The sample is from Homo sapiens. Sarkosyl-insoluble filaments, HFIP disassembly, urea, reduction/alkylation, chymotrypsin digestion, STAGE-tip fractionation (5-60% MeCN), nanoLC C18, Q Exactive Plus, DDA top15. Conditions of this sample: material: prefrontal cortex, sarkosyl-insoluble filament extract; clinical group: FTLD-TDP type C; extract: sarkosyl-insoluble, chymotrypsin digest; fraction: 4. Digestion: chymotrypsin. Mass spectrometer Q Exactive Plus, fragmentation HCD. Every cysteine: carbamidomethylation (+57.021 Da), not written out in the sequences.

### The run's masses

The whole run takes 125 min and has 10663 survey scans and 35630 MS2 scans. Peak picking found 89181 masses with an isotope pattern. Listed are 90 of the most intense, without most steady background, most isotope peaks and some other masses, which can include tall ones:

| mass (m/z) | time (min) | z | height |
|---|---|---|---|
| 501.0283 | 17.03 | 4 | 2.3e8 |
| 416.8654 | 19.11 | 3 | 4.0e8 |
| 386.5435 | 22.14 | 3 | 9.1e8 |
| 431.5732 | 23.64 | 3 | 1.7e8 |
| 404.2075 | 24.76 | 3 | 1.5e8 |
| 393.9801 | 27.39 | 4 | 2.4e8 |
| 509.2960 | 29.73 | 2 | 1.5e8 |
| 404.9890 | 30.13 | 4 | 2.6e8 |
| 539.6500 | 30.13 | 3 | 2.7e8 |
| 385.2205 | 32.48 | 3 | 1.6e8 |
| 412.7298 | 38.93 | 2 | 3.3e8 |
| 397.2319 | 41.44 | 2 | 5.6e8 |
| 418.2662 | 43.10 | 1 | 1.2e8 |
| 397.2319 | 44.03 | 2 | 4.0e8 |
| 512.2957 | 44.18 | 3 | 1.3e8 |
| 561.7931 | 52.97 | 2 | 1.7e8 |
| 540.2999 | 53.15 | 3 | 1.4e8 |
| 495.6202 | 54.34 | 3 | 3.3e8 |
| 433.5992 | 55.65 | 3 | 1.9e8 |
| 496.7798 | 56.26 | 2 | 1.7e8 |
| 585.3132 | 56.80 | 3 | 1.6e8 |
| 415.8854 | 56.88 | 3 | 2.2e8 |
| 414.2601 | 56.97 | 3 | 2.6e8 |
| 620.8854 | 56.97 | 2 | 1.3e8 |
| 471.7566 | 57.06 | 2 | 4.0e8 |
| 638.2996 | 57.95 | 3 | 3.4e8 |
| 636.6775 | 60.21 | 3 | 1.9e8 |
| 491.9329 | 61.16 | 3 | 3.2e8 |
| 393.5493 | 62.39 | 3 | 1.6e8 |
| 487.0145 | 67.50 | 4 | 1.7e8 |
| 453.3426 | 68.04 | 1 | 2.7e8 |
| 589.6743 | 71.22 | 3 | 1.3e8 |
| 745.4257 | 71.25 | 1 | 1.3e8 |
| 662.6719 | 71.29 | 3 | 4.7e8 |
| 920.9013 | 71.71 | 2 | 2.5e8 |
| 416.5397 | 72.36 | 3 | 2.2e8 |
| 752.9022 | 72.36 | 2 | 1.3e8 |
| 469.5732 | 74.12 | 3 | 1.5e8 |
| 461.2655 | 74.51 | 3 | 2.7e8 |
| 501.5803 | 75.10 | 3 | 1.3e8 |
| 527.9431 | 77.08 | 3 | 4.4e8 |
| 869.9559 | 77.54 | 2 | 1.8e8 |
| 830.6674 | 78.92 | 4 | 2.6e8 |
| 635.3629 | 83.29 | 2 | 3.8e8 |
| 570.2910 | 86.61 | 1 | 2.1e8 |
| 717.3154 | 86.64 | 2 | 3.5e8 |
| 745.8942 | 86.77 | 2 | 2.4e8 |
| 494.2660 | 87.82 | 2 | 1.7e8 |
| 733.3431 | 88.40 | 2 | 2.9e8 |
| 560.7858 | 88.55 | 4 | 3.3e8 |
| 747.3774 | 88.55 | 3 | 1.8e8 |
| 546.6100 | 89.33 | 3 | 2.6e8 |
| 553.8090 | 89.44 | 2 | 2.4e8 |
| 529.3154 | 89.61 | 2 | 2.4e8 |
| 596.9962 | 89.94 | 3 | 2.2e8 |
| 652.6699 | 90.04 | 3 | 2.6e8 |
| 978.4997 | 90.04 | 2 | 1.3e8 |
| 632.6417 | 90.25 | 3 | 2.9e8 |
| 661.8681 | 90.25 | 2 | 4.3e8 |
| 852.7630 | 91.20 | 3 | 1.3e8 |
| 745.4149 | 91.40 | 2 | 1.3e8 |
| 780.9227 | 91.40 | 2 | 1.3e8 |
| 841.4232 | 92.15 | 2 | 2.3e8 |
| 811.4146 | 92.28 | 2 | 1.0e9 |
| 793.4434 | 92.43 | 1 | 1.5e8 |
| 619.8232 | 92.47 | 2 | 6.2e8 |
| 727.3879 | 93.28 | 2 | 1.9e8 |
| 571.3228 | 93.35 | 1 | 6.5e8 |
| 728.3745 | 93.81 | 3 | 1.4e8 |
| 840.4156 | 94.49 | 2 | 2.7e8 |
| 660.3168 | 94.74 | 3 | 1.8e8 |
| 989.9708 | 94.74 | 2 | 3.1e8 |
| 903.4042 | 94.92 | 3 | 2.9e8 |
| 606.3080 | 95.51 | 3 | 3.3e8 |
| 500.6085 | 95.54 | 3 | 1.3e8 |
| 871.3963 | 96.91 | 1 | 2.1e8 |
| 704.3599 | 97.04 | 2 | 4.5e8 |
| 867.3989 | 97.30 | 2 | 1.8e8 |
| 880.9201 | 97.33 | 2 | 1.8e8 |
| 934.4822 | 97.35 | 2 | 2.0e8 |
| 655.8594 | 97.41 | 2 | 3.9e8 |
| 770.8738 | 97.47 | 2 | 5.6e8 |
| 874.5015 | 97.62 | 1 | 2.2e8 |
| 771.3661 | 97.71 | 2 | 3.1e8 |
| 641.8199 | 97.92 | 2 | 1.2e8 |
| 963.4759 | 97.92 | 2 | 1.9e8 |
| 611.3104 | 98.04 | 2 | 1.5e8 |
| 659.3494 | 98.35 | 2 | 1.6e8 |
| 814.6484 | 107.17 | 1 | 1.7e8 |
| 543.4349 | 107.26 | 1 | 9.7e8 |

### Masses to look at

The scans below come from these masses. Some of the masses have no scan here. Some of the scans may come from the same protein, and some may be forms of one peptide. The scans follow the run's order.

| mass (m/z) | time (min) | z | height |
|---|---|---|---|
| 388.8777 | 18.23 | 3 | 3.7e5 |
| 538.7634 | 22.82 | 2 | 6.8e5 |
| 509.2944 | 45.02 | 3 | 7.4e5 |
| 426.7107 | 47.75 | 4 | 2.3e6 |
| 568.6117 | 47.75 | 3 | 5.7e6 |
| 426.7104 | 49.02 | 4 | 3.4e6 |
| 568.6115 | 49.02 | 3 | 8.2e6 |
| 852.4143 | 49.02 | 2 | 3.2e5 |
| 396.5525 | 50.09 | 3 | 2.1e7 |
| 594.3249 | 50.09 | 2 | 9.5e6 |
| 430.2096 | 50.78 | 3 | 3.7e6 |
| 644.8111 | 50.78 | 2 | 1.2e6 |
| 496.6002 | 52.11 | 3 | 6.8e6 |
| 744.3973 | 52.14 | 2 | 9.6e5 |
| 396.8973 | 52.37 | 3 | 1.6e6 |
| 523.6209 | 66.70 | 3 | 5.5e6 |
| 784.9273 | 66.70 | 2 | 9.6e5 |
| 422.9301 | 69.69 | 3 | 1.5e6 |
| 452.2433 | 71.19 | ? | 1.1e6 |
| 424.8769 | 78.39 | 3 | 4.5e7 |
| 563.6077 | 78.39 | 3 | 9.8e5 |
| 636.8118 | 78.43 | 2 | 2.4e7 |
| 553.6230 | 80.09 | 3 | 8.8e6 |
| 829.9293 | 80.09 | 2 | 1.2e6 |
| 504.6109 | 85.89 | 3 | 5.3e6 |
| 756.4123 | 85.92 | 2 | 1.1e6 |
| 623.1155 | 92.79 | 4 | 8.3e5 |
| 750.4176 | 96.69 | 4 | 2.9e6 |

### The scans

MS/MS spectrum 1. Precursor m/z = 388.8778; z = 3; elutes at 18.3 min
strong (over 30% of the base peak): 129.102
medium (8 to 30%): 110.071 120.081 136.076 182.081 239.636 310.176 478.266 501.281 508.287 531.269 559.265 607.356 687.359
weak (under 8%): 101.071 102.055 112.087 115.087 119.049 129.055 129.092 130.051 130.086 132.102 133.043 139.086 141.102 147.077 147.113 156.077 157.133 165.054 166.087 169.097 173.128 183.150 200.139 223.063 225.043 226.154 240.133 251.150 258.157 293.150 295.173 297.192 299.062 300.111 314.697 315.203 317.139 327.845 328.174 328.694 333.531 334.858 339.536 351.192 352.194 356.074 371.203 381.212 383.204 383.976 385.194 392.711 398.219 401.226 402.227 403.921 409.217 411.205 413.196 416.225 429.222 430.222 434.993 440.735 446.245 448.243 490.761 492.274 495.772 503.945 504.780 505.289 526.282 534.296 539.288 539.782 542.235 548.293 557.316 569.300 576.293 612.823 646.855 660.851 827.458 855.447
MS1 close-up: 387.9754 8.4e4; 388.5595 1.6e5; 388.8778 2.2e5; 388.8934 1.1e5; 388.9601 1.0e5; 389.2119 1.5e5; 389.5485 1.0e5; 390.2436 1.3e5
Sequence: CRLEKPAKY
Confidence: firm, 99%
Alternative assignments: nothing close
Peak assignments:
m/z 102.055: immonium E
m/z 112.087: immonium R-NH3
m/z 133.043: a1
m/z 136.076: immonium Y
m/z 147.077: y2-NH3 2+
m/z 182.081: y1
m/z 239.636: y4 2+
m/z 293.150: y2-NH3
m/z 295.173: y5-NH3 2+
m/z 297.192: internal KPA
m/z 300.111: b2-NH3
m/z 310.176: y2
m/z 317.139: b2
m/z 381.212: y3
m/z 383.204: p-NH3 3+
m/z 392.711: b6 2+
m/z 402.227: a3
m/z 413.196: b3-NH3
m/z 430.222: b3
m/z 478.266: y4
m/z 492.274: b8 2+
m/z 531.269: a4
m/z 542.235: b4-NH3
m/z 559.265: b4
m/z 687.359: b5
m/z 827.458: a7
m/z 855.447: b7

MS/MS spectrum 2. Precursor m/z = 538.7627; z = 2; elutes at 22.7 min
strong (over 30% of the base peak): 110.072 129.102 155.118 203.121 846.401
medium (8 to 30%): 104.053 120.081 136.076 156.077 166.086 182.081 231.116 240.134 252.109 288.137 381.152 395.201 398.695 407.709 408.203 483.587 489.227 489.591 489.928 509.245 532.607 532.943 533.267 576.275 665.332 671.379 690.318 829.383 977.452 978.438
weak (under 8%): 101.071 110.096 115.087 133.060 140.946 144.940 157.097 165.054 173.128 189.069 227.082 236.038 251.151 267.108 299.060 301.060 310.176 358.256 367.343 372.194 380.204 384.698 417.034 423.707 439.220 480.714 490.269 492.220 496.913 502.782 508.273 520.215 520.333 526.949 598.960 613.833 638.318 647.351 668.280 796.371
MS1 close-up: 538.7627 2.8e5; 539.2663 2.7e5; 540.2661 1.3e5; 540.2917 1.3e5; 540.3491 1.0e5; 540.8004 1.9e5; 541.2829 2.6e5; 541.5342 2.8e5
Sequence: VMGVNHEKY
Confidence: firm, 99%
Alternative assignments: nothing close
Peak assignments:
m/z 104.053: immonium M
m/z 110.072: immonium H
m/z 129.102: internal GV-CO
m/z 136.076: immonium Y
m/z 157.097: internal GV
m/z 182.081: y1
m/z 189.069: internal MG
m/z 203.121: a2
m/z 231.116: b2
m/z 252.109: internal NH
m/z 267.108: internal HE
m/z 288.137: b3
m/z 310.176: y2
m/z 381.152: internal NHE
m/z 395.201: y6 2+
m/z 423.707: y7 2+
m/z 439.220: y3
m/z 480.714: y8-NH3 2+
m/z 489.227: y8 2+
m/z 509.245: internal NHEK
m/z 576.275: y4
m/z 690.318: y5
m/z 829.383: y7-NH3
m/z 846.401: y7
m/z 977.452: y8

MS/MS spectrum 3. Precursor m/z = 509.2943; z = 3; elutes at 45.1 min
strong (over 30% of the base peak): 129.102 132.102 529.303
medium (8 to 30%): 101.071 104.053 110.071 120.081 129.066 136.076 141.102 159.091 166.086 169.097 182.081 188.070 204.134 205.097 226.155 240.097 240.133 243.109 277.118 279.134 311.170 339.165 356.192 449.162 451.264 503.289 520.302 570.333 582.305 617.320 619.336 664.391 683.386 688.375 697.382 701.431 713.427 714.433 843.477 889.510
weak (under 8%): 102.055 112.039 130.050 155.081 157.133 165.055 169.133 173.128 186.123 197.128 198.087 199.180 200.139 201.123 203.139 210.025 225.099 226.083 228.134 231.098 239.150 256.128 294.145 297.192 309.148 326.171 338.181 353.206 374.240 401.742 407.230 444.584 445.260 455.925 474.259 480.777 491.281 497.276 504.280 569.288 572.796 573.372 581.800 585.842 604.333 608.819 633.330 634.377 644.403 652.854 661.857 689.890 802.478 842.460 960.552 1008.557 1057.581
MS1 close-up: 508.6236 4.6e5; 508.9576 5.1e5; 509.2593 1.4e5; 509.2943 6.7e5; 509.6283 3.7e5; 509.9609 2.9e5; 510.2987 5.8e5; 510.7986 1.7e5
Sequence: QNIIPASTGAAKAVGK
Confidence: firm, 99%
Alternative assignments: nothing close
Peak assignments:
m/z 101.071: a1
m/z 129.102: y1-H2O
m/z 186.123: y2-H2O
m/z 204.134: y2
m/z 225.099: b2-H2O
m/z 226.083: b2-NH3
m/z 228.134: internal AVG
m/z 243.109: b2
m/z 256.128: internal PAS
m/z 338.181: b3-H2O
m/z 339.165: b3-NH3
m/z 356.192: b3
m/z 374.240: y4
m/z 401.742: y9 2+
m/z 445.260: y10 2+
m/z 451.264: b4-H2O
m/z 480.777: y11 2+
m/z 503.289: p-H2O 3+
m/z 520.302: y12-H2O 2+
m/z 529.303: y12 2+
m/z 573.372: y6
m/z 585.842: y13 2+
m/z 644.403: y7
m/z 701.431: y8
m/z 802.478: y9
m/z 889.510: y10
m/z 960.552: y11

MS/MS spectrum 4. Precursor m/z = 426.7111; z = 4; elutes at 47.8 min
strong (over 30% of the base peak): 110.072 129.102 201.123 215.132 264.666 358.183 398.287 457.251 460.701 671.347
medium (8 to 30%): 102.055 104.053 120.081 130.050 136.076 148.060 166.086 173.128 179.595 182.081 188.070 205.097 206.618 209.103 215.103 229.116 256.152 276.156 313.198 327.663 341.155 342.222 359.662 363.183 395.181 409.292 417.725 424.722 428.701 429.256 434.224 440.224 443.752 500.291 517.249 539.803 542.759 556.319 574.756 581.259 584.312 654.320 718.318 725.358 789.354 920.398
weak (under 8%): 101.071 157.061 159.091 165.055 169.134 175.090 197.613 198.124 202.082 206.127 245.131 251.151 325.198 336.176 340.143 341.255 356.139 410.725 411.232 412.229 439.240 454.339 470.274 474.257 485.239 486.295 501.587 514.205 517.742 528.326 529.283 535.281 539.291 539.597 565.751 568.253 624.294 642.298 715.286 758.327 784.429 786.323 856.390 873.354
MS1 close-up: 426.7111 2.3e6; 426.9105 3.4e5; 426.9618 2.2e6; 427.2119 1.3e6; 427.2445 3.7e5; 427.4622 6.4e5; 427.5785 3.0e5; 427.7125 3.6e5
Sequence: SNRVVDLMAHM(ox)ASKE
Confidence: firm, 99%
Alternative assignments: nothing close
Peak assignments:
m/z 102.055: immonium E
m/z 104.053: immonium M
m/z 110.072: immonium H
m/z 130.050: y1-H2O
m/z 148.060: y1
m/z 179.595: b3 2+
m/z 201.123: internal DL-CO
m/z 202.082: b2
m/z 209.103: y4-NH3 2+
m/z 215.103: internal VD
m/z 229.116: internal DL
m/z 245.131: internal LM
m/z 276.156: y2
m/z 327.663: b6-NH3 2+
m/z 336.176: b6 2+
m/z 340.143: internal MAH
m/z 341.155: b3-NH3
m/z 356.139: internal AHM(ox)
m/z 358.183: b3
m/z 359.662: y6 2+
m/z 363.183: y3
m/z 395.181: y7 2+
m/z 428.701: y8-CH4SO 2+
m/z 429.256: a4
m/z 434.224: y4
m/z 439.240: b4-H2O
m/z 440.224: b4-NH3
m/z 457.251: b4
m/z 460.701: y8 2+
m/z 470.274: internal RVVD
m/z 485.239: b9-NH3 2+
m/z 501.587: y13 3+
m/z 517.249: y9 2+
m/z 528.326: a5
m/z 539.291: b5-NH3
m/z 539.597: y14 3+
m/z 542.759: y10-CH4SO 2+
m/z 556.319: b5
m/z 565.751: y10-H2O 2+
m/z 574.756: y10 2+
m/z 581.259: y5
m/z 624.294: y11 2+
m/z 654.320: b6-NH3
m/z 671.347: b6
m/z 718.318: y6
m/z 725.358: y7-CH4SO
m/z 784.429: b7
m/z 789.354: y7
m/z 920.398: y8

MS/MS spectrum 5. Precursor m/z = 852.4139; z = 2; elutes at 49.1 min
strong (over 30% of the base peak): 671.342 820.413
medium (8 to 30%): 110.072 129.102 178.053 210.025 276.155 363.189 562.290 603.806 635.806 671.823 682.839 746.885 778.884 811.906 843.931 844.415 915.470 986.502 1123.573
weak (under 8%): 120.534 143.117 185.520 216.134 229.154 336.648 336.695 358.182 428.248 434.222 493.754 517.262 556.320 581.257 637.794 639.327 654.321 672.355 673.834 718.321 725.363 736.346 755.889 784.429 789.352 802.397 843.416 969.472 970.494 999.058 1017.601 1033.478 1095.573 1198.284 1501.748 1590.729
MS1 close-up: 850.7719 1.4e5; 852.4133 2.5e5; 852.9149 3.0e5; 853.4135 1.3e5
Same neutral mass as scan 4, in a different charge state. Shared peaks include scan 4's b6, b7, y2, y3, y4, y5, y6 and y7.
Sequence: SNRVVDLMAHM(ox)ASKE
Confidence: firm, 99%
Alternative assignments: nothing close
Peak assignments:
m/z 110.072: immonium H
m/z 216.134: internal SK
m/z 276.155: y2
m/z 358.182: b3
m/z 363.189: y3
m/z 434.222: y4
m/z 493.754: b9 2+
m/z 517.262: y5-CH4SO
m/z 556.320: b5
m/z 562.290: b10 2+
m/z 581.257: y5
m/z 635.806: b11 2+
m/z 654.321: b6-NH3
m/z 671.342: b6
m/z 673.834: y12 2+
m/z 718.321: y6
m/z 778.884: b14 2+
m/z 784.429: b7
m/z 789.352: y7
m/z 820.413: p-CH4SO 2+
m/z 843.416: p-H2O 2+
m/z 915.470: b8
m/z 969.472: b9-NH3
m/z 986.502: b9
m/z 1033.478: y9
m/z 1095.573: a10
m/z 1123.573: b10

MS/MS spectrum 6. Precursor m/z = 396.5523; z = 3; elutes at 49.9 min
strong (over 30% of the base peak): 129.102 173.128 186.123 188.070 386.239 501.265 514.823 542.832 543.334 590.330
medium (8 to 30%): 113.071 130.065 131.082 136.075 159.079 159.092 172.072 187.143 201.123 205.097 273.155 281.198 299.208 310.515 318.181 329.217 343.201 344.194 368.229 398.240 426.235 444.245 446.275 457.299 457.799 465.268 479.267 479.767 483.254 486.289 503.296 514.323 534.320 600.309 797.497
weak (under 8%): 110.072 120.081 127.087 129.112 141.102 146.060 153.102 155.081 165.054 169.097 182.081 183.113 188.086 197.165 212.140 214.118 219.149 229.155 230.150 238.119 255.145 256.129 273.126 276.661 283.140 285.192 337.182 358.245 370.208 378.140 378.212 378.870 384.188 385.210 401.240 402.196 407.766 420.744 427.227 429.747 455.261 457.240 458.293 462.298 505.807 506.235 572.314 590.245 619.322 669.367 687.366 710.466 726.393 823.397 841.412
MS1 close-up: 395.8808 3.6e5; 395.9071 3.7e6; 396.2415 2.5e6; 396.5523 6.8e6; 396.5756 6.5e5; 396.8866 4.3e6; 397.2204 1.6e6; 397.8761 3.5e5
Sequence: KTVDGPSGKLW
Confidence: firm, 99%
Alternative assignments: nothing close
Peak assignments:
m/z 159.092: immonium W
m/z 205.097: y1
m/z 212.140: b2-H2O
m/z 230.150: b2
m/z 255.145: internal SGK-H2O
m/z 273.155: internal SGK
m/z 299.208: internal GKL
m/z 318.181: y2
m/z 329.217: b3
m/z 344.194: y6 2+
m/z 370.208: internal PSGK
m/z 386.239: internal SGKL
m/z 426.235: b4-H2O
m/z 444.245: b4
m/z 446.275: y3
m/z 483.254: b5-H2O
m/z 501.265: b5
m/z 503.296: y4
m/z 572.314: y5-H2O
m/z 590.330: y5
m/z 669.367: y6-H2O
m/z 726.393: y7-H2O
m/z 841.412: y8-H2O

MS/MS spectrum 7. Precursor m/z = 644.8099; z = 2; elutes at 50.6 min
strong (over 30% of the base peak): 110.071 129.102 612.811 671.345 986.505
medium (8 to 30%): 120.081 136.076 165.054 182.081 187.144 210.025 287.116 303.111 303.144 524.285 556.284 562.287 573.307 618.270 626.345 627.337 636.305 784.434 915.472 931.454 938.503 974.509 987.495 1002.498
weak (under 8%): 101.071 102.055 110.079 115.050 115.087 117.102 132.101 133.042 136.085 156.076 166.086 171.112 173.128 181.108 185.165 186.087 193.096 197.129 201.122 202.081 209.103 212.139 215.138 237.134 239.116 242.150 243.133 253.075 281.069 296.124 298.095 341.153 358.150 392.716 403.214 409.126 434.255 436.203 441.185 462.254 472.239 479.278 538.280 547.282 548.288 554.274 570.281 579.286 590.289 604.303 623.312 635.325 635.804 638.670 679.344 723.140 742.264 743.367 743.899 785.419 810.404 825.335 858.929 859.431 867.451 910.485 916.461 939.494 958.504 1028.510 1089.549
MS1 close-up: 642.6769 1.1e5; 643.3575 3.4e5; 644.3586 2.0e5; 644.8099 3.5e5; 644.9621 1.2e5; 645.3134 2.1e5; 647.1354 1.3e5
Compared with scan 5, the neutral mass is about 415.21 Da lighter. The peaks in common include scan 5's b6 and b7. Shifted by that mass: that scan's y9 to 618.270 (y5 here).
Sequence: SNRVVDLM(ox)AHM
Confidence: firm, 99%
Alternative assignments: nothing close
Peak assignments:
m/z 110.071: immonium H
m/z 202.081: b2
m/z 287.116: y2
m/z 341.153: b3-NH3
m/z 358.150: y3
m/z 392.716: b7 2+
m/z 441.185: y4-CH4SO
m/z 554.274: y5-CH4SO
m/z 570.281: b10 2+
m/z 612.811: p-CH4SO 2+
m/z 618.270: y5
m/z 635.804: p-H2O 2+
m/z 671.345: b6
m/z 784.434: b7
m/z 931.454: b8
m/z 938.503: b9-CH4SO
m/z 974.509: a9
m/z 1002.498: b9

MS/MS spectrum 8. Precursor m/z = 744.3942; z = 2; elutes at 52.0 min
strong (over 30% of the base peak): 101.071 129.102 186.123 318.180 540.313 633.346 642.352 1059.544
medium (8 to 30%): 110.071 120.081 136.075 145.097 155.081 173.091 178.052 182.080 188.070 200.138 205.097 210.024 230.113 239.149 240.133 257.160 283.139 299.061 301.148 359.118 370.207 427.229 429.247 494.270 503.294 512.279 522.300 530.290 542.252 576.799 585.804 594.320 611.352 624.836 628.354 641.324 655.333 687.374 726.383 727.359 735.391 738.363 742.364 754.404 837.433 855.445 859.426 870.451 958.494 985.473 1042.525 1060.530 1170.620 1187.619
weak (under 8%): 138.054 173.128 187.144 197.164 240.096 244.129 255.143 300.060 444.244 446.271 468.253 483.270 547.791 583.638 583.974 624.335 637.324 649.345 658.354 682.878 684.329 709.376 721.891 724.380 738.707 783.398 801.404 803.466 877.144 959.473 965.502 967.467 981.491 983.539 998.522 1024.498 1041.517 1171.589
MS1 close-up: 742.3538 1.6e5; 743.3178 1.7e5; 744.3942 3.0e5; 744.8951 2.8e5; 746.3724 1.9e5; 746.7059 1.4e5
Compared with scan 6, this peptide measures about 300.14 Da heavier. The peaks in common include that scan's y1, y2, y3 and y4. Moved by the same mass: that scan's b2 to 530.290 (b5 here), b5 to 801.404 (b8 here).
Sequence: ATQKTVDGPSGKLW
Confidence: firm, 99%
Alternative assignments: nothing close
Peak assignments:
m/z 101.071: immonium Q
m/z 145.097: a2
m/z 155.081: b2-H2O
m/z 173.091: b2
m/z 186.123: internal GK
m/z 205.097: y1
m/z 230.113: internal TQ
m/z 257.160: internal QK
m/z 283.139: b3-H2O
m/z 301.148: b3
m/z 318.180: y2
m/z 370.207: internal PSGK
m/z 429.247: b4
m/z 444.244: internal KTVD
m/z 446.271: y3
m/z 503.294: y4
m/z 512.279: b5-H2O
m/z 530.290: b5
m/z 576.799: b12-H2O 2+
m/z 585.804: b12 2+
m/z 594.320: y11 2+
m/z 611.352: b6-H2O
m/z 633.346: b13-H2O 2+
m/z 642.352: b13 2+
m/z 649.345: y12-H2O 2+
m/z 658.354: y12 2+
m/z 687.374: y6
m/z 726.383: b7-H2O
m/z 727.359: b7-NH3
m/z 735.391: p-H2O 2+
m/z 783.398: b8-H2O
m/z 801.404: b8
m/z 859.426: y8
m/z 958.494: y9
m/z 967.467: b10-H2O
m/z 985.473: b10
m/z 1024.498: b11-H2O
m/z 1041.517: y10-H2O
m/z 1042.525: b11
m/z 1059.544: y10
m/z 1170.620: b12
m/z 1187.619: y11

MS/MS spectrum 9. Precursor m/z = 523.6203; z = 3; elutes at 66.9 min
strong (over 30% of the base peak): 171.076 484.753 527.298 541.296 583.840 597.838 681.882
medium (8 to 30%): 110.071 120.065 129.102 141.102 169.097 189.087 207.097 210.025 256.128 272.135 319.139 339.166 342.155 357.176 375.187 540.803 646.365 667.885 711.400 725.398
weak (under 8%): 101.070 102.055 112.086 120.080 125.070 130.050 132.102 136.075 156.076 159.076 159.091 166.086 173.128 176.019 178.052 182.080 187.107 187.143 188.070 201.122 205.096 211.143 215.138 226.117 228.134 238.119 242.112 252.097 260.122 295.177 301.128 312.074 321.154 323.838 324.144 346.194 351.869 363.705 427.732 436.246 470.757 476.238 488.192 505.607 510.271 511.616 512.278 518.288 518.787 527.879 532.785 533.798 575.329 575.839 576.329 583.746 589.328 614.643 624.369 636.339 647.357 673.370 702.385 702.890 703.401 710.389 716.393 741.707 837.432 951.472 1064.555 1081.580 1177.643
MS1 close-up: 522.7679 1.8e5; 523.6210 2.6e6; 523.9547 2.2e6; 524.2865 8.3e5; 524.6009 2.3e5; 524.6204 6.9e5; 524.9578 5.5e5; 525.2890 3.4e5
Sequence: RDGRGALQNIIPAST
Confidence: firm, 99%
Alternative assignments: nothing close
Peak assignments:
m/z 101.070: immonium Q
m/z 102.055: y1-H2O
m/z 112.086: immonium R-NH3
m/z 120.065: y1
m/z 141.102: internal PA-CO
m/z 156.076: b3-H2O 2+
m/z 159.076: internal AS
m/z 169.097: internal PA
m/z 189.087: y2-H2O
m/z 207.097: y2
m/z 211.143: internal IP
m/z 228.134: internal NI
m/z 238.119: internal PAS-H2O
m/z 256.128: internal PAS
m/z 260.122: y3-H2O
m/z 272.135: b2
m/z 357.176: y4-H2O
m/z 363.705: b7 2+
m/z 375.187: y4
m/z 427.732: b8 2+
m/z 476.238: b9-NH3 2+
m/z 484.753: b9 2+
m/z 532.785: b10-NH3 2+
m/z 541.296: b10 2+
m/z 589.328: b11-NH3 2+
m/z 597.838: b11 2+
m/z 646.365: b12 2+
m/z 673.370: b13-NH3 2+
m/z 681.882: b13 2+
m/z 716.393: b14-H2O 2+
m/z 725.398: b14 2+
m/z 837.432: b8-NH3
m/z 951.472: b9-NH3
m/z 1064.555: b10-NH3
m/z 1081.580: b10
m/z 1177.643: b11-NH3

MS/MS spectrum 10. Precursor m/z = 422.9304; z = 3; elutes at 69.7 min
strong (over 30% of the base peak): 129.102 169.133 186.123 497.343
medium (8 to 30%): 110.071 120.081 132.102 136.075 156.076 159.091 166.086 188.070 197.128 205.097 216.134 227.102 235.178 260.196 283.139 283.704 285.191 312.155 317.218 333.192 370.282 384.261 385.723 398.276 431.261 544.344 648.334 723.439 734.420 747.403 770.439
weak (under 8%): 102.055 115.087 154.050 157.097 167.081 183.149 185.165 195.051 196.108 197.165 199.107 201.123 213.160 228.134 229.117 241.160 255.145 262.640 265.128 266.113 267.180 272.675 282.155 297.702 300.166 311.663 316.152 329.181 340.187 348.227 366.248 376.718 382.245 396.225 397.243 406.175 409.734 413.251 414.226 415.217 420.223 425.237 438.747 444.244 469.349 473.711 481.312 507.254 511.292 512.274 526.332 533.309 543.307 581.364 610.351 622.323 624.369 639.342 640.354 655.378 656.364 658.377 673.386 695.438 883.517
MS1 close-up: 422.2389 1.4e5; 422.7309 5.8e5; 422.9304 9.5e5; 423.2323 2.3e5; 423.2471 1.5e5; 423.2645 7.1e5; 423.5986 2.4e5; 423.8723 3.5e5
Sequence: VGKVIPELNGKL
Confidence: firm, 99%
Alternative assignments: nothing close
Peak assignments:
m/z 102.055: immonium E
m/z 129.102: a2
m/z 132.102: y1
m/z 157.097: b2
m/z 216.134: y4 2+
m/z 260.196: y2
m/z 267.180: b3-H2O
m/z 272.675: y5 2+
m/z 285.191: b3
m/z 297.702: b6 2+
m/z 300.166: internal NGK
m/z 317.218: y3
m/z 340.187: internal IPE
m/z 366.248: b4-H2O
m/z 376.718: y7-H2O 2+
m/z 384.261: b4
m/z 385.723: y7 2+
m/z 398.276: internal GKVI
m/z 413.251: y4-H2O
m/z 431.261: y4
m/z 469.349: a5
m/z 497.343: b5
m/z 544.344: y5
m/z 639.342: internal PELNGK
m/z 655.378: y6-H2O
m/z 656.364: y6-NH3
m/z 673.386: y6
m/z 723.439: b7
m/z 770.439: y7
m/z 883.517: y8

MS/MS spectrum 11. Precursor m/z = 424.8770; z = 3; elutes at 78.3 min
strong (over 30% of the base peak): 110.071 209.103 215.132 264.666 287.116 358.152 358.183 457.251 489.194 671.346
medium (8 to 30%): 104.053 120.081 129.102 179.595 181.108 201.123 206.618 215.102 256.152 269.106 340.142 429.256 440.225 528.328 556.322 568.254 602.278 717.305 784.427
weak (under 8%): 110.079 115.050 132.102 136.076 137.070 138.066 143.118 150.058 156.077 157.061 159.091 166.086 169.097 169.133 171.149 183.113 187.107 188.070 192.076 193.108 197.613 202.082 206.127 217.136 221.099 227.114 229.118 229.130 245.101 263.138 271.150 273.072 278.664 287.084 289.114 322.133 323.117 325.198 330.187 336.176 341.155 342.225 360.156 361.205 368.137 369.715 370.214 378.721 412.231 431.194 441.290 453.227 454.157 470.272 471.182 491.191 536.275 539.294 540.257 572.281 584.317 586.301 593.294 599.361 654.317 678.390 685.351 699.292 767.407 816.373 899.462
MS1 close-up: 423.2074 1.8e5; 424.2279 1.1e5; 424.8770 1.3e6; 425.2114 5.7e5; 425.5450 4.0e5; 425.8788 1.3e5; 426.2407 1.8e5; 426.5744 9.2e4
Compared with scan 7, the neutral mass is about 16.00 Da lighter. Shared peaks include scan 7's b2, b6, b7, y2 and y3. Shifted by that mass: scan 7's y5 to 602.278.
Sequence: SNRVVDLMAHM
Confidence: firm, 99%
Alternative assignments: nothing close
Peak assignments:
m/z 104.053: immonium M
m/z 110.071: immonium H
m/z 150.058: y1
m/z 179.595: b3 2+
m/z 181.108: internal AH-CO
m/z 187.107: internal VD-CO
m/z 201.123: internal DL-CO
m/z 202.082: b2
m/z 209.103: internal AH
m/z 215.102: internal VD
m/z 229.118: internal DL
m/z 229.130: b4 2+
m/z 245.101: y4 2+
m/z 269.106: y2-H2O
m/z 271.150: internal NR
m/z 278.664: b5 2+
m/z 287.116: y2
m/z 330.187: a3
m/z 336.176: b6 2+
m/z 340.142: y3-H2O
m/z 341.155: b3-NH3
m/z 358.152: y3
m/z 358.183: b3
m/z 360.156: internal DLM
m/z 429.256: a4
m/z 431.194: internal DLMA
m/z 440.225: b4-NH3
m/z 453.227: internal LMAH
m/z 457.251: b4
m/z 470.272: internal RVVD
m/z 471.182: y4-H2O
m/z 489.194: y4
m/z 528.328: a5
m/z 536.275: y9 2+
m/z 539.294: b5-NH3
m/z 556.322: b5
m/z 593.294: y10 2+
m/z 602.278: y5
m/z 654.317: b6-NH3
m/z 671.346: b6
m/z 699.292: y6-H2O
m/z 717.305: y6
m/z 767.407: b7-NH3
m/z 784.427: b7
m/z 816.373: y7

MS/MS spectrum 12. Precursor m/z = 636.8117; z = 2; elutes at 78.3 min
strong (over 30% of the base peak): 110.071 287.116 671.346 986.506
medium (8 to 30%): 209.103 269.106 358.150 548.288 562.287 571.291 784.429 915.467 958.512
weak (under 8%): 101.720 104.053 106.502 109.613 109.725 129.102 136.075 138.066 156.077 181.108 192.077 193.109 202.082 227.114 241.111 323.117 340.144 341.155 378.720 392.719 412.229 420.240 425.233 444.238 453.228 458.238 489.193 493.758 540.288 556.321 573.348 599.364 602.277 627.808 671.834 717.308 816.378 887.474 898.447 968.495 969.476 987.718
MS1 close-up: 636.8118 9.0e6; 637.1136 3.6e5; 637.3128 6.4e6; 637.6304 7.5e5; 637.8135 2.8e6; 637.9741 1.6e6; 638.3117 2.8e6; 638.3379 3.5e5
The same neutral mass as scan 11, in a different charge state and at about the same time. The peaks in common include scan 11's b6, b7, y2, y3, y4, y5, y6 and y7.
Sequence: SNRVVDLMAHM
Confidence: firm, 99%
Alternative assignments: nothing close
Peak assignments:
m/z 104.053: immonium M
m/z 110.071: immonium H
m/z 181.108: internal AH-CO
m/z 202.082: b2
m/z 209.103: internal AH
m/z 269.106: y2-H2O
m/z 287.116: y2
m/z 340.144: y3-H2O
m/z 341.155: b3-NH3
m/z 358.150: y3
m/z 392.719: b7 2+
m/z 453.228: internal LMAH
m/z 458.238: b8 2+
m/z 489.193: y4
m/z 493.758: b9 2+
m/z 556.321: b5
m/z 562.287: b10 2+
m/z 602.277: y5
m/z 627.808: p-H2O 2+
m/z 671.346: b6
m/z 717.308: y6
m/z 784.429: b7
m/z 816.378: y7
m/z 887.474: a8
m/z 898.447: b8-NH3
m/z 915.467: b8
m/z 958.512: a9
m/z 968.495: b9-H2O
m/z 969.476: b9-NH3
m/z 986.506: b9

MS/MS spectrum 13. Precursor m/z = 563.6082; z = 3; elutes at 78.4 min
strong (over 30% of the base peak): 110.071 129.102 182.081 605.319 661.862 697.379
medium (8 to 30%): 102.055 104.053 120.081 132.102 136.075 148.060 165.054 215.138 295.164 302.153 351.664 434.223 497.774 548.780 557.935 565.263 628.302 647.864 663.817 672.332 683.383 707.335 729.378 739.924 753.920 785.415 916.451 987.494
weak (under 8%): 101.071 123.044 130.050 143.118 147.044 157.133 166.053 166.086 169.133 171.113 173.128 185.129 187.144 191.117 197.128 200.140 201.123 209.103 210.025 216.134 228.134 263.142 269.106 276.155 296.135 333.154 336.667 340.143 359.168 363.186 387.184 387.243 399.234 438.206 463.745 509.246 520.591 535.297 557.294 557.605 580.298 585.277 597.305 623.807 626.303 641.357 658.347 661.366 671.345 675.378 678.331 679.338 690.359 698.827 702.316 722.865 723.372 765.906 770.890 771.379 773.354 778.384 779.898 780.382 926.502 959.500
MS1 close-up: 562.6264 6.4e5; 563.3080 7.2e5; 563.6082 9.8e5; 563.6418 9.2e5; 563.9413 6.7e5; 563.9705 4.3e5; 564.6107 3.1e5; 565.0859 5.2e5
Against scan 5, the neutral mass is about 15.01 Da lighter. Recurring here: scan 5's y2, y3 and y4. Moved by the same mass, divided by the ion's charge: that scan's b11 2+ to 628.302, b14 2+ to 771.379.
Sequence: SN(deam)RVVDLMAHMASKE
Confidence: good, 95%
Alternative assignments: nothing close
Peak assignments:
m/z 102.055: immonium E
m/z 104.053: immonium M
m/z 110.071: immonium H
m/z 130.050: y1-H2O
m/z 148.060: y1
m/z 209.103: y4-NH3 2+
m/z 276.155: y2
m/z 336.667: b6 2+
m/z 340.143: internal MAH
m/z 351.664: y6 2+
m/z 359.168: b3
m/z 363.186: y3
m/z 387.184: y7 2+
m/z 434.223: y4
m/z 509.246: y9 2+
m/z 557.294: b5
m/z 557.605: p-H2O 3+
m/z 557.935: p-NH3 3+
m/z 565.263: y5
m/z 628.302: b11 2+
m/z 663.817: b12 2+
m/z 672.332: b6
m/z 698.827: b13-NH3 2+
m/z 702.316: y6
m/z 707.335: b13 2+
m/z 771.379: b14 2+
m/z 773.354: y7
m/z 785.415: b7
m/z 916.451: b8
m/z 959.500: a9
m/z 987.494: b9

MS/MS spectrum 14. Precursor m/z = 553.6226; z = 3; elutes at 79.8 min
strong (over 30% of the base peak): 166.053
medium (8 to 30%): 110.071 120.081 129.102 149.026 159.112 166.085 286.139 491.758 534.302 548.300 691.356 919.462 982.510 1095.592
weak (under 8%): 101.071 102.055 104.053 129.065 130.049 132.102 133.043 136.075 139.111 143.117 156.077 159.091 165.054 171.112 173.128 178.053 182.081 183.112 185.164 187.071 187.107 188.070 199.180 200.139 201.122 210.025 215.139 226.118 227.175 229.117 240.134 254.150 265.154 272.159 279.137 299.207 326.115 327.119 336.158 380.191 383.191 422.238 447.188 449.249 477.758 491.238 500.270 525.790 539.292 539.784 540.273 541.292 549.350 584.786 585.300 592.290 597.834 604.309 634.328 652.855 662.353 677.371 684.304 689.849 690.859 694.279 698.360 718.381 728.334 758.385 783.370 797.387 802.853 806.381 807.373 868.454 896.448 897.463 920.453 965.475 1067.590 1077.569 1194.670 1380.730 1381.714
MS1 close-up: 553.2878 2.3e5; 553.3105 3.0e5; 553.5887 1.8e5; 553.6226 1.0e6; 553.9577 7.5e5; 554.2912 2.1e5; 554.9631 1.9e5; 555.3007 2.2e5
Sequence: AKVIHDNFGIVEGLM(ox)
Confidence: firm, 99%
Alternative assignments: nothing close
Peak assignments:
m/z 102.055: immonium E
m/z 104.053: immonium M
m/z 110.071: immonium H
m/z 120.081: immonium F
m/z 143.117: internal GI-CO
m/z 166.053: y1
m/z 171.112: internal GI
m/z 183.112: b2-NH3
m/z 187.071: internal EG
m/z 200.139: b2
m/z 201.122: internal VE-CO
m/z 215.139: y2-CH4SO
m/z 229.117: internal VE
m/z 272.159: y3-CH4SO
m/z 279.137: y2
m/z 286.139: internal VEG
m/z 299.207: b3
m/z 336.158: y3
m/z 447.188: y4-H2O
m/z 491.758: b9 2+
m/z 500.270: y5-CH4SO
m/z 539.292: b10-H2O 2+
m/z 539.784: b10-NH3 2+
m/z 548.300: b10 2+
m/z 549.350: b5
m/z 597.834: b11 2+
m/z 662.353: b12 2+
m/z 965.475: b9-NH3
m/z 982.510: b9
m/z 1095.592: b10
m/z 1194.670: b11
m/z 1380.730: b13

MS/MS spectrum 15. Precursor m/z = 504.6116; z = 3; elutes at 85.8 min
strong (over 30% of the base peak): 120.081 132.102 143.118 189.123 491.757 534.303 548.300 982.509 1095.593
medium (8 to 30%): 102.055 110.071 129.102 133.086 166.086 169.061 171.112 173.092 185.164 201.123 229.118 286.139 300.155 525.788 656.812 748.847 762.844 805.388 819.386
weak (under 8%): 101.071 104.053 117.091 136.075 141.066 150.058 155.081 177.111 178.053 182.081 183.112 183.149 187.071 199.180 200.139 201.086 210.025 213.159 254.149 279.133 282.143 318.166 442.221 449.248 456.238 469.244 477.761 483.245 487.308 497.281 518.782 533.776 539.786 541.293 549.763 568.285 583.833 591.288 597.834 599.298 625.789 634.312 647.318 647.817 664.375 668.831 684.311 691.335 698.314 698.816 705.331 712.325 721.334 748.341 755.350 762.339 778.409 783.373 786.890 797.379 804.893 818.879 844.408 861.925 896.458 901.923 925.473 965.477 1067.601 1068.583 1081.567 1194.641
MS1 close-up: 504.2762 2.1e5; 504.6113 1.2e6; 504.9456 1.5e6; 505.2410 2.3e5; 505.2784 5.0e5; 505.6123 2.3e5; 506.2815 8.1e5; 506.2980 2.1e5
Relative to scan 14, the neutral mass is about 147.03 Da lighter. The peaks in common include that scan's b2, b9, b9 2+, b10, b10 2+ and b11 2+. Moved by the same mass: scan 14's y2 to 132.102 (y1 here), y3 to 189.123 (y2 here).
Sequence: AKVIHDNFGIVEGL
Confidence: firm, 98%
Alternative assignments: nothing close
Peak assignments:
m/z 102.055: immonium E
m/z 110.071: immonium H
m/z 120.081: immonium F
m/z 132.102: y1
m/z 169.061: internal EG-H2O
m/z 171.112: y2-H2O
m/z 183.112: b2-NH3
m/z 185.164: internal VI-CO
m/z 187.071: internal EG
m/z 189.123: y2
m/z 200.139: b2
m/z 201.123: internal VE-CO
m/z 213.159: internal VI
m/z 229.118: internal VE
m/z 286.139: internal VEG
m/z 300.155: y3-H2O
m/z 318.166: y3
m/z 483.245: b9-NH3 2+
m/z 491.757: b9 2+
m/z 539.786: b10-NH3 2+
m/z 548.300: b10 2+
m/z 597.834: b11 2+
m/z 664.375: b6
m/z 965.477: b9-NH3
m/z 982.509: b9
m/z 1067.601: a10
m/z 1095.593: b10

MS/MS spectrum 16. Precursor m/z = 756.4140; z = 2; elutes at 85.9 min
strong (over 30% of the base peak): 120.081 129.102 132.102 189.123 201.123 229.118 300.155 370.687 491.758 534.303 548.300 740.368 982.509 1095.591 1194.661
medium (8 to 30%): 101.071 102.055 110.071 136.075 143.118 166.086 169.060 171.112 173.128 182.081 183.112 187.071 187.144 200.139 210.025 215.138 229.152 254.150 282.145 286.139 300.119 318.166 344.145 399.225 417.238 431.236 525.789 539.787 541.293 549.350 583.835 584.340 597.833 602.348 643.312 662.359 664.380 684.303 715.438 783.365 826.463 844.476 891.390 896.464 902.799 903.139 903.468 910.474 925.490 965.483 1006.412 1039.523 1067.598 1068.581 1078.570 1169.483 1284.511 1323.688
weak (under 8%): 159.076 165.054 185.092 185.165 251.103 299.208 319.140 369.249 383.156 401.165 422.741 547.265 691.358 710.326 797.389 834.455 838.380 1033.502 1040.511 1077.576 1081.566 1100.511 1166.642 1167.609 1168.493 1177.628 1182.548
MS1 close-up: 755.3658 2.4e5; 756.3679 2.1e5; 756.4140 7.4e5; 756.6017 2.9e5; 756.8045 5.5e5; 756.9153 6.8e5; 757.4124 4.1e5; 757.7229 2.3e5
Same neutral mass as scan 15, in a different charge state and at about the same time. The peaks in common include scan 15's b9, b9 2+, b10, b10 2+, b11 2+, y1, y2 and y3.
Sequence: AKVIHDNFGIVEGL
Confidence: good, 95%
Alternative assignments: nothing close
Peak assignments:
m/z 102.055: immonium E
m/z 110.071: immonium H
m/z 120.081: immonium F
m/z 132.102: y1
m/z 171.112: y2-H2O
m/z 183.112: b2-NH3
m/z 189.123: y2
m/z 200.139: b2
m/z 286.139: internal VEG
m/z 299.208: b3
m/z 300.155: y3-H2O
m/z 318.166: y3
m/z 319.140: internal NFG
m/z 399.225: y4-H2O
m/z 417.238: y4
m/z 491.758: b9 2+
m/z 539.787: b10-NH3 2+
m/z 548.300: b10 2+
m/z 549.350: b5
m/z 597.833: b11 2+
m/z 662.359: b12 2+
m/z 664.380: b6
m/z 925.490: b8
m/z 965.483: b9-NH3
m/z 982.509: b9
m/z 1067.598: a10
m/z 1077.576: b10-H2O
m/z 1078.570: b10-NH3
m/z 1095.591: b10
m/z 1177.628: b11-NH3
m/z 1194.661: b11
m/z 1323.688: b12

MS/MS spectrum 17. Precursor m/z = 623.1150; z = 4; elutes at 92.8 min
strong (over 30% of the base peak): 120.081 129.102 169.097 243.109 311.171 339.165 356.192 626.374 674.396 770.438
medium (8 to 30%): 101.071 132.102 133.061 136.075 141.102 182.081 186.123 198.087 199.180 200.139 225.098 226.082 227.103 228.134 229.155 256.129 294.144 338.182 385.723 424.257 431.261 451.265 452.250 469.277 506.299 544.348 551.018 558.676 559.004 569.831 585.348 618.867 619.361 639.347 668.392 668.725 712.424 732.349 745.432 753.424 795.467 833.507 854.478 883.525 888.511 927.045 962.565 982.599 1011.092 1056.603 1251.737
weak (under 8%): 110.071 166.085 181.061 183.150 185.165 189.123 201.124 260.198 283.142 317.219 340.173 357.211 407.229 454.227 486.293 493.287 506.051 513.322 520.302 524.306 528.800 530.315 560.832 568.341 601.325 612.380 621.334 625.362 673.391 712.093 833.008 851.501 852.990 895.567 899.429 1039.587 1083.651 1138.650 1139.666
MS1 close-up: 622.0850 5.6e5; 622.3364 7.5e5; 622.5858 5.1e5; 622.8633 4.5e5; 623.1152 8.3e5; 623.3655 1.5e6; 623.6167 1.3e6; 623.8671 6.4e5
Against scan 3, the neutral mass is about 963.57 Da heavier. Recurring here: scan 3's b2 and b3. Moved by the same mass, divided by the ion's charge: that scan's y10 2+ to 927.045 (y19 2+ here), y11 2+ to 962.565 (y20 2+ here), y12 2+ to 1011.092 (y21 2+ here).
Sequence: QNIIPASTGAAKAVGKVIPELNGKL
Confidence: firm, 99%
Alternative assignments: nothing close
Peak assignments:
m/z 101.071: a1
m/z 132.102: y1
m/z 141.102: internal PA-CO
m/z 169.097: internal PA
m/z 186.123: internal GK
m/z 200.139: internal AK
m/z 225.098: b2-H2O
m/z 226.082: b2-NH3
m/z 227.103: internal PE
m/z 228.134: internal NI
m/z 243.109: b2
m/z 256.129: internal PAS
m/z 260.198: y2
m/z 317.219: y3
m/z 338.182: b3-H2O
m/z 339.165: b3-NH3
m/z 356.192: b3
m/z 385.723: y7 2+
m/z 431.261: y4
m/z 451.265: b4-H2O
m/z 452.250: b4-NH3
m/z 454.227: internal PELN
m/z 469.277: b4
m/z 544.348: y5
m/z 618.867: p-NH3 4+
m/z 619.361: b6-H2O
m/z 639.347: internal PELNGK
m/z 673.391: y6
m/z 674.396: y21 3+
m/z 712.093: y22 3+
m/z 712.424: y22 3+ M+1
m/z 745.432: b16-H2O 2+
m/z 770.438: y7
m/z 833.008: y17 2+
m/z 833.507: y17 2+ M+1
m/z 851.501: b18-H2O 2+
m/z 883.525: y8
m/z 927.045: y19 2+
m/z 962.565: y20 2+
m/z 982.599: y9
m/z 1011.092: y21 2+

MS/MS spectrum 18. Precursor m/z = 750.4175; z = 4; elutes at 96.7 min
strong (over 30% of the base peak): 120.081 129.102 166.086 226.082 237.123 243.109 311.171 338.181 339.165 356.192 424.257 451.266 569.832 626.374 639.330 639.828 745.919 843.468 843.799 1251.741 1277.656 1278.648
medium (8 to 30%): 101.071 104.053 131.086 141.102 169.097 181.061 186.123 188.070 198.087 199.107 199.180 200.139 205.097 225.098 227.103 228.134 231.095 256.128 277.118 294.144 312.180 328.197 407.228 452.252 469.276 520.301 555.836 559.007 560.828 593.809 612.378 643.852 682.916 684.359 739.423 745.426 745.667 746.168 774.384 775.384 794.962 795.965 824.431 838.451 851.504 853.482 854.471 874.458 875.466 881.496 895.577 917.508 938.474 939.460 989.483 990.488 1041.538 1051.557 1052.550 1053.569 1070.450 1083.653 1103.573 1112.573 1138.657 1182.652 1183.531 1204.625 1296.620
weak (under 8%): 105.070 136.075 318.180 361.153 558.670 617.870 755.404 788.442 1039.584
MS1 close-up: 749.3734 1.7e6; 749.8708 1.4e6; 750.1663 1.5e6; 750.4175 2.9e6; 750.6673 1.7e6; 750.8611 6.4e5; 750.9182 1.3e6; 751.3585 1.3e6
Sequence: QNIIPASTGAAKAVGKVIPELN(deam)GKLTGMAF at M+1
Confidence: fair, 80%
Alternative assignments: QNIIPASTGAAKAVGKVIPELNGKLTGMAF at M+2 (speculative, 10%)
Deamidation and a 13C precursor both add about 1 Da.
Peak assignments, assuming the first:
m/z 101.071: a1
m/z 104.053: immonium M
m/z 120.081: immonium F
m/z 141.102: internal PA-CO
m/z 166.086: y1
m/z 169.097: internal PA
m/z 186.123: internal GK
m/z 199.107: internal PE-CO
m/z 200.139: internal AK
m/z 225.098: b2-H2O
m/z 226.082: b2-NH3
m/z 227.103: internal PE
m/z 228.134: internal NI
m/z 237.123: y2
m/z 243.109: b2
m/z 256.128: internal PAS
m/z 328.197: a3
m/z 338.181: b3-H2O
m/z 339.165: b3-NH3
m/z 356.192: b3
m/z 361.153: internal TGMA
m/z 451.266: b4-H2O
m/z 452.252: b4-NH3
m/z 469.276: b4
m/z 639.828: y12 2+
m/z 745.426: b16-H2O 2+
m/z 745.667: p-H2O 4+
m/z 745.919: p-NH3 4+
m/z 746.168: p-NH3 4+ M+1
m/z 794.962: b17-H2O 2+
m/z 824.431: y8
m/z 838.451: y16 2+
m/z 843.799: y26 3+
m/z 851.504: b18-H2O 2+
m/z 881.496: y27 3+
m/z 939.460: y9
m/z 1052.550: y10
m/z 1278.648: y12

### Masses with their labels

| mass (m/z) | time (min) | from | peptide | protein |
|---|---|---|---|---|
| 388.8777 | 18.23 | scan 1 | CRLEKPAKY | GAPDH |
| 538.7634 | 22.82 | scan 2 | VMGVNHEKY | GAPDH |
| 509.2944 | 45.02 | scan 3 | QNIIPASTGAAKAVGK | GAPDH |
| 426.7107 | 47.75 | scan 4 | SNRVVDLMAHM(ox)ASKE | GAPDH |
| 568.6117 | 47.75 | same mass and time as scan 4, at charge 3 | SNRVVDLMAHM(ox)ASKE | GAPDH |
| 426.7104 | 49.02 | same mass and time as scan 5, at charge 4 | SNRVVDLMAHM(ox)ASKE | GAPDH |
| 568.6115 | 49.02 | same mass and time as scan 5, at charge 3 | SNRVVDLMAHM(ox)ASKE | GAPDH |
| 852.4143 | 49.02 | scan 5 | SNRVVDLMAHM(ox)ASKE | GAPDH |
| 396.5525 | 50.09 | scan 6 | KTVDGPSGKLW | GAPDH |
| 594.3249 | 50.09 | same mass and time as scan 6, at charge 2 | KTVDGPSGKLW | GAPDH |
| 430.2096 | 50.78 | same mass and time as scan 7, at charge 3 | SNRVVDLM(ox)AHM | GAPDH |
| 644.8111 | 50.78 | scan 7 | SNRVVDLM(ox)AHM | GAPDH |
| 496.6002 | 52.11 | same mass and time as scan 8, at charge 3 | ATQKTVDGPSGKLW | GAPDH |
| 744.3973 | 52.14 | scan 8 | ATQKTVDGPSGKLW | GAPDH |
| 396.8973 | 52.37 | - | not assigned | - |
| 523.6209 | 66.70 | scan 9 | RDGRGALQNIIPAST | GAPDH |
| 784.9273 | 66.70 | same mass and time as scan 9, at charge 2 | RDGRGALQNIIPAST | GAPDH |
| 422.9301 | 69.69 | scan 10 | VGKVIPELNGKL | GAPDH |
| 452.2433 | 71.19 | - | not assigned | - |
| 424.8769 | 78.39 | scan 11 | SNRVVDLMAHM | GAPDH |
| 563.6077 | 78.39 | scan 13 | SN(deam)RVVDLMAHMASKE | GAPDH |
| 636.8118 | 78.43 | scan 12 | SNRVVDLMAHM | GAPDH |
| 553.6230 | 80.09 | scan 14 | AKVIHDNFGIVEGLM(ox) | GAPDH |
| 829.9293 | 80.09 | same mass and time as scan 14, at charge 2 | AKVIHDNFGIVEGLM(ox) | GAPDH |
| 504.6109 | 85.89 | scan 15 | AKVIHDNFGIVEGL | GAPDH |
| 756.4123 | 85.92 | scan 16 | AKVIHDNFGIVEGL | GAPDH |
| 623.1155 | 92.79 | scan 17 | QNIIPASTGAAKAVGKVIPELNGKL | GAPDH |
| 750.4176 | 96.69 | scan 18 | QNIIPASTGAAKAVGKVIPELN(deam)GKLTGMAF at M+1 (uncertain) | GAPDH |

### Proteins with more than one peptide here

- Scans 1, 2, 3, 4, 5, 6, 7, 8, 9, 10, 11, 12, 13, 14, 15, 16, 17 and 18: 13 peptides of Glyceraldehyde-3-phosphate dehydrogenase (GAPDH, P04406). These scans cover residues 132-140, 161-175, 183-233, 247-255 and 321-335 of its 335 residues.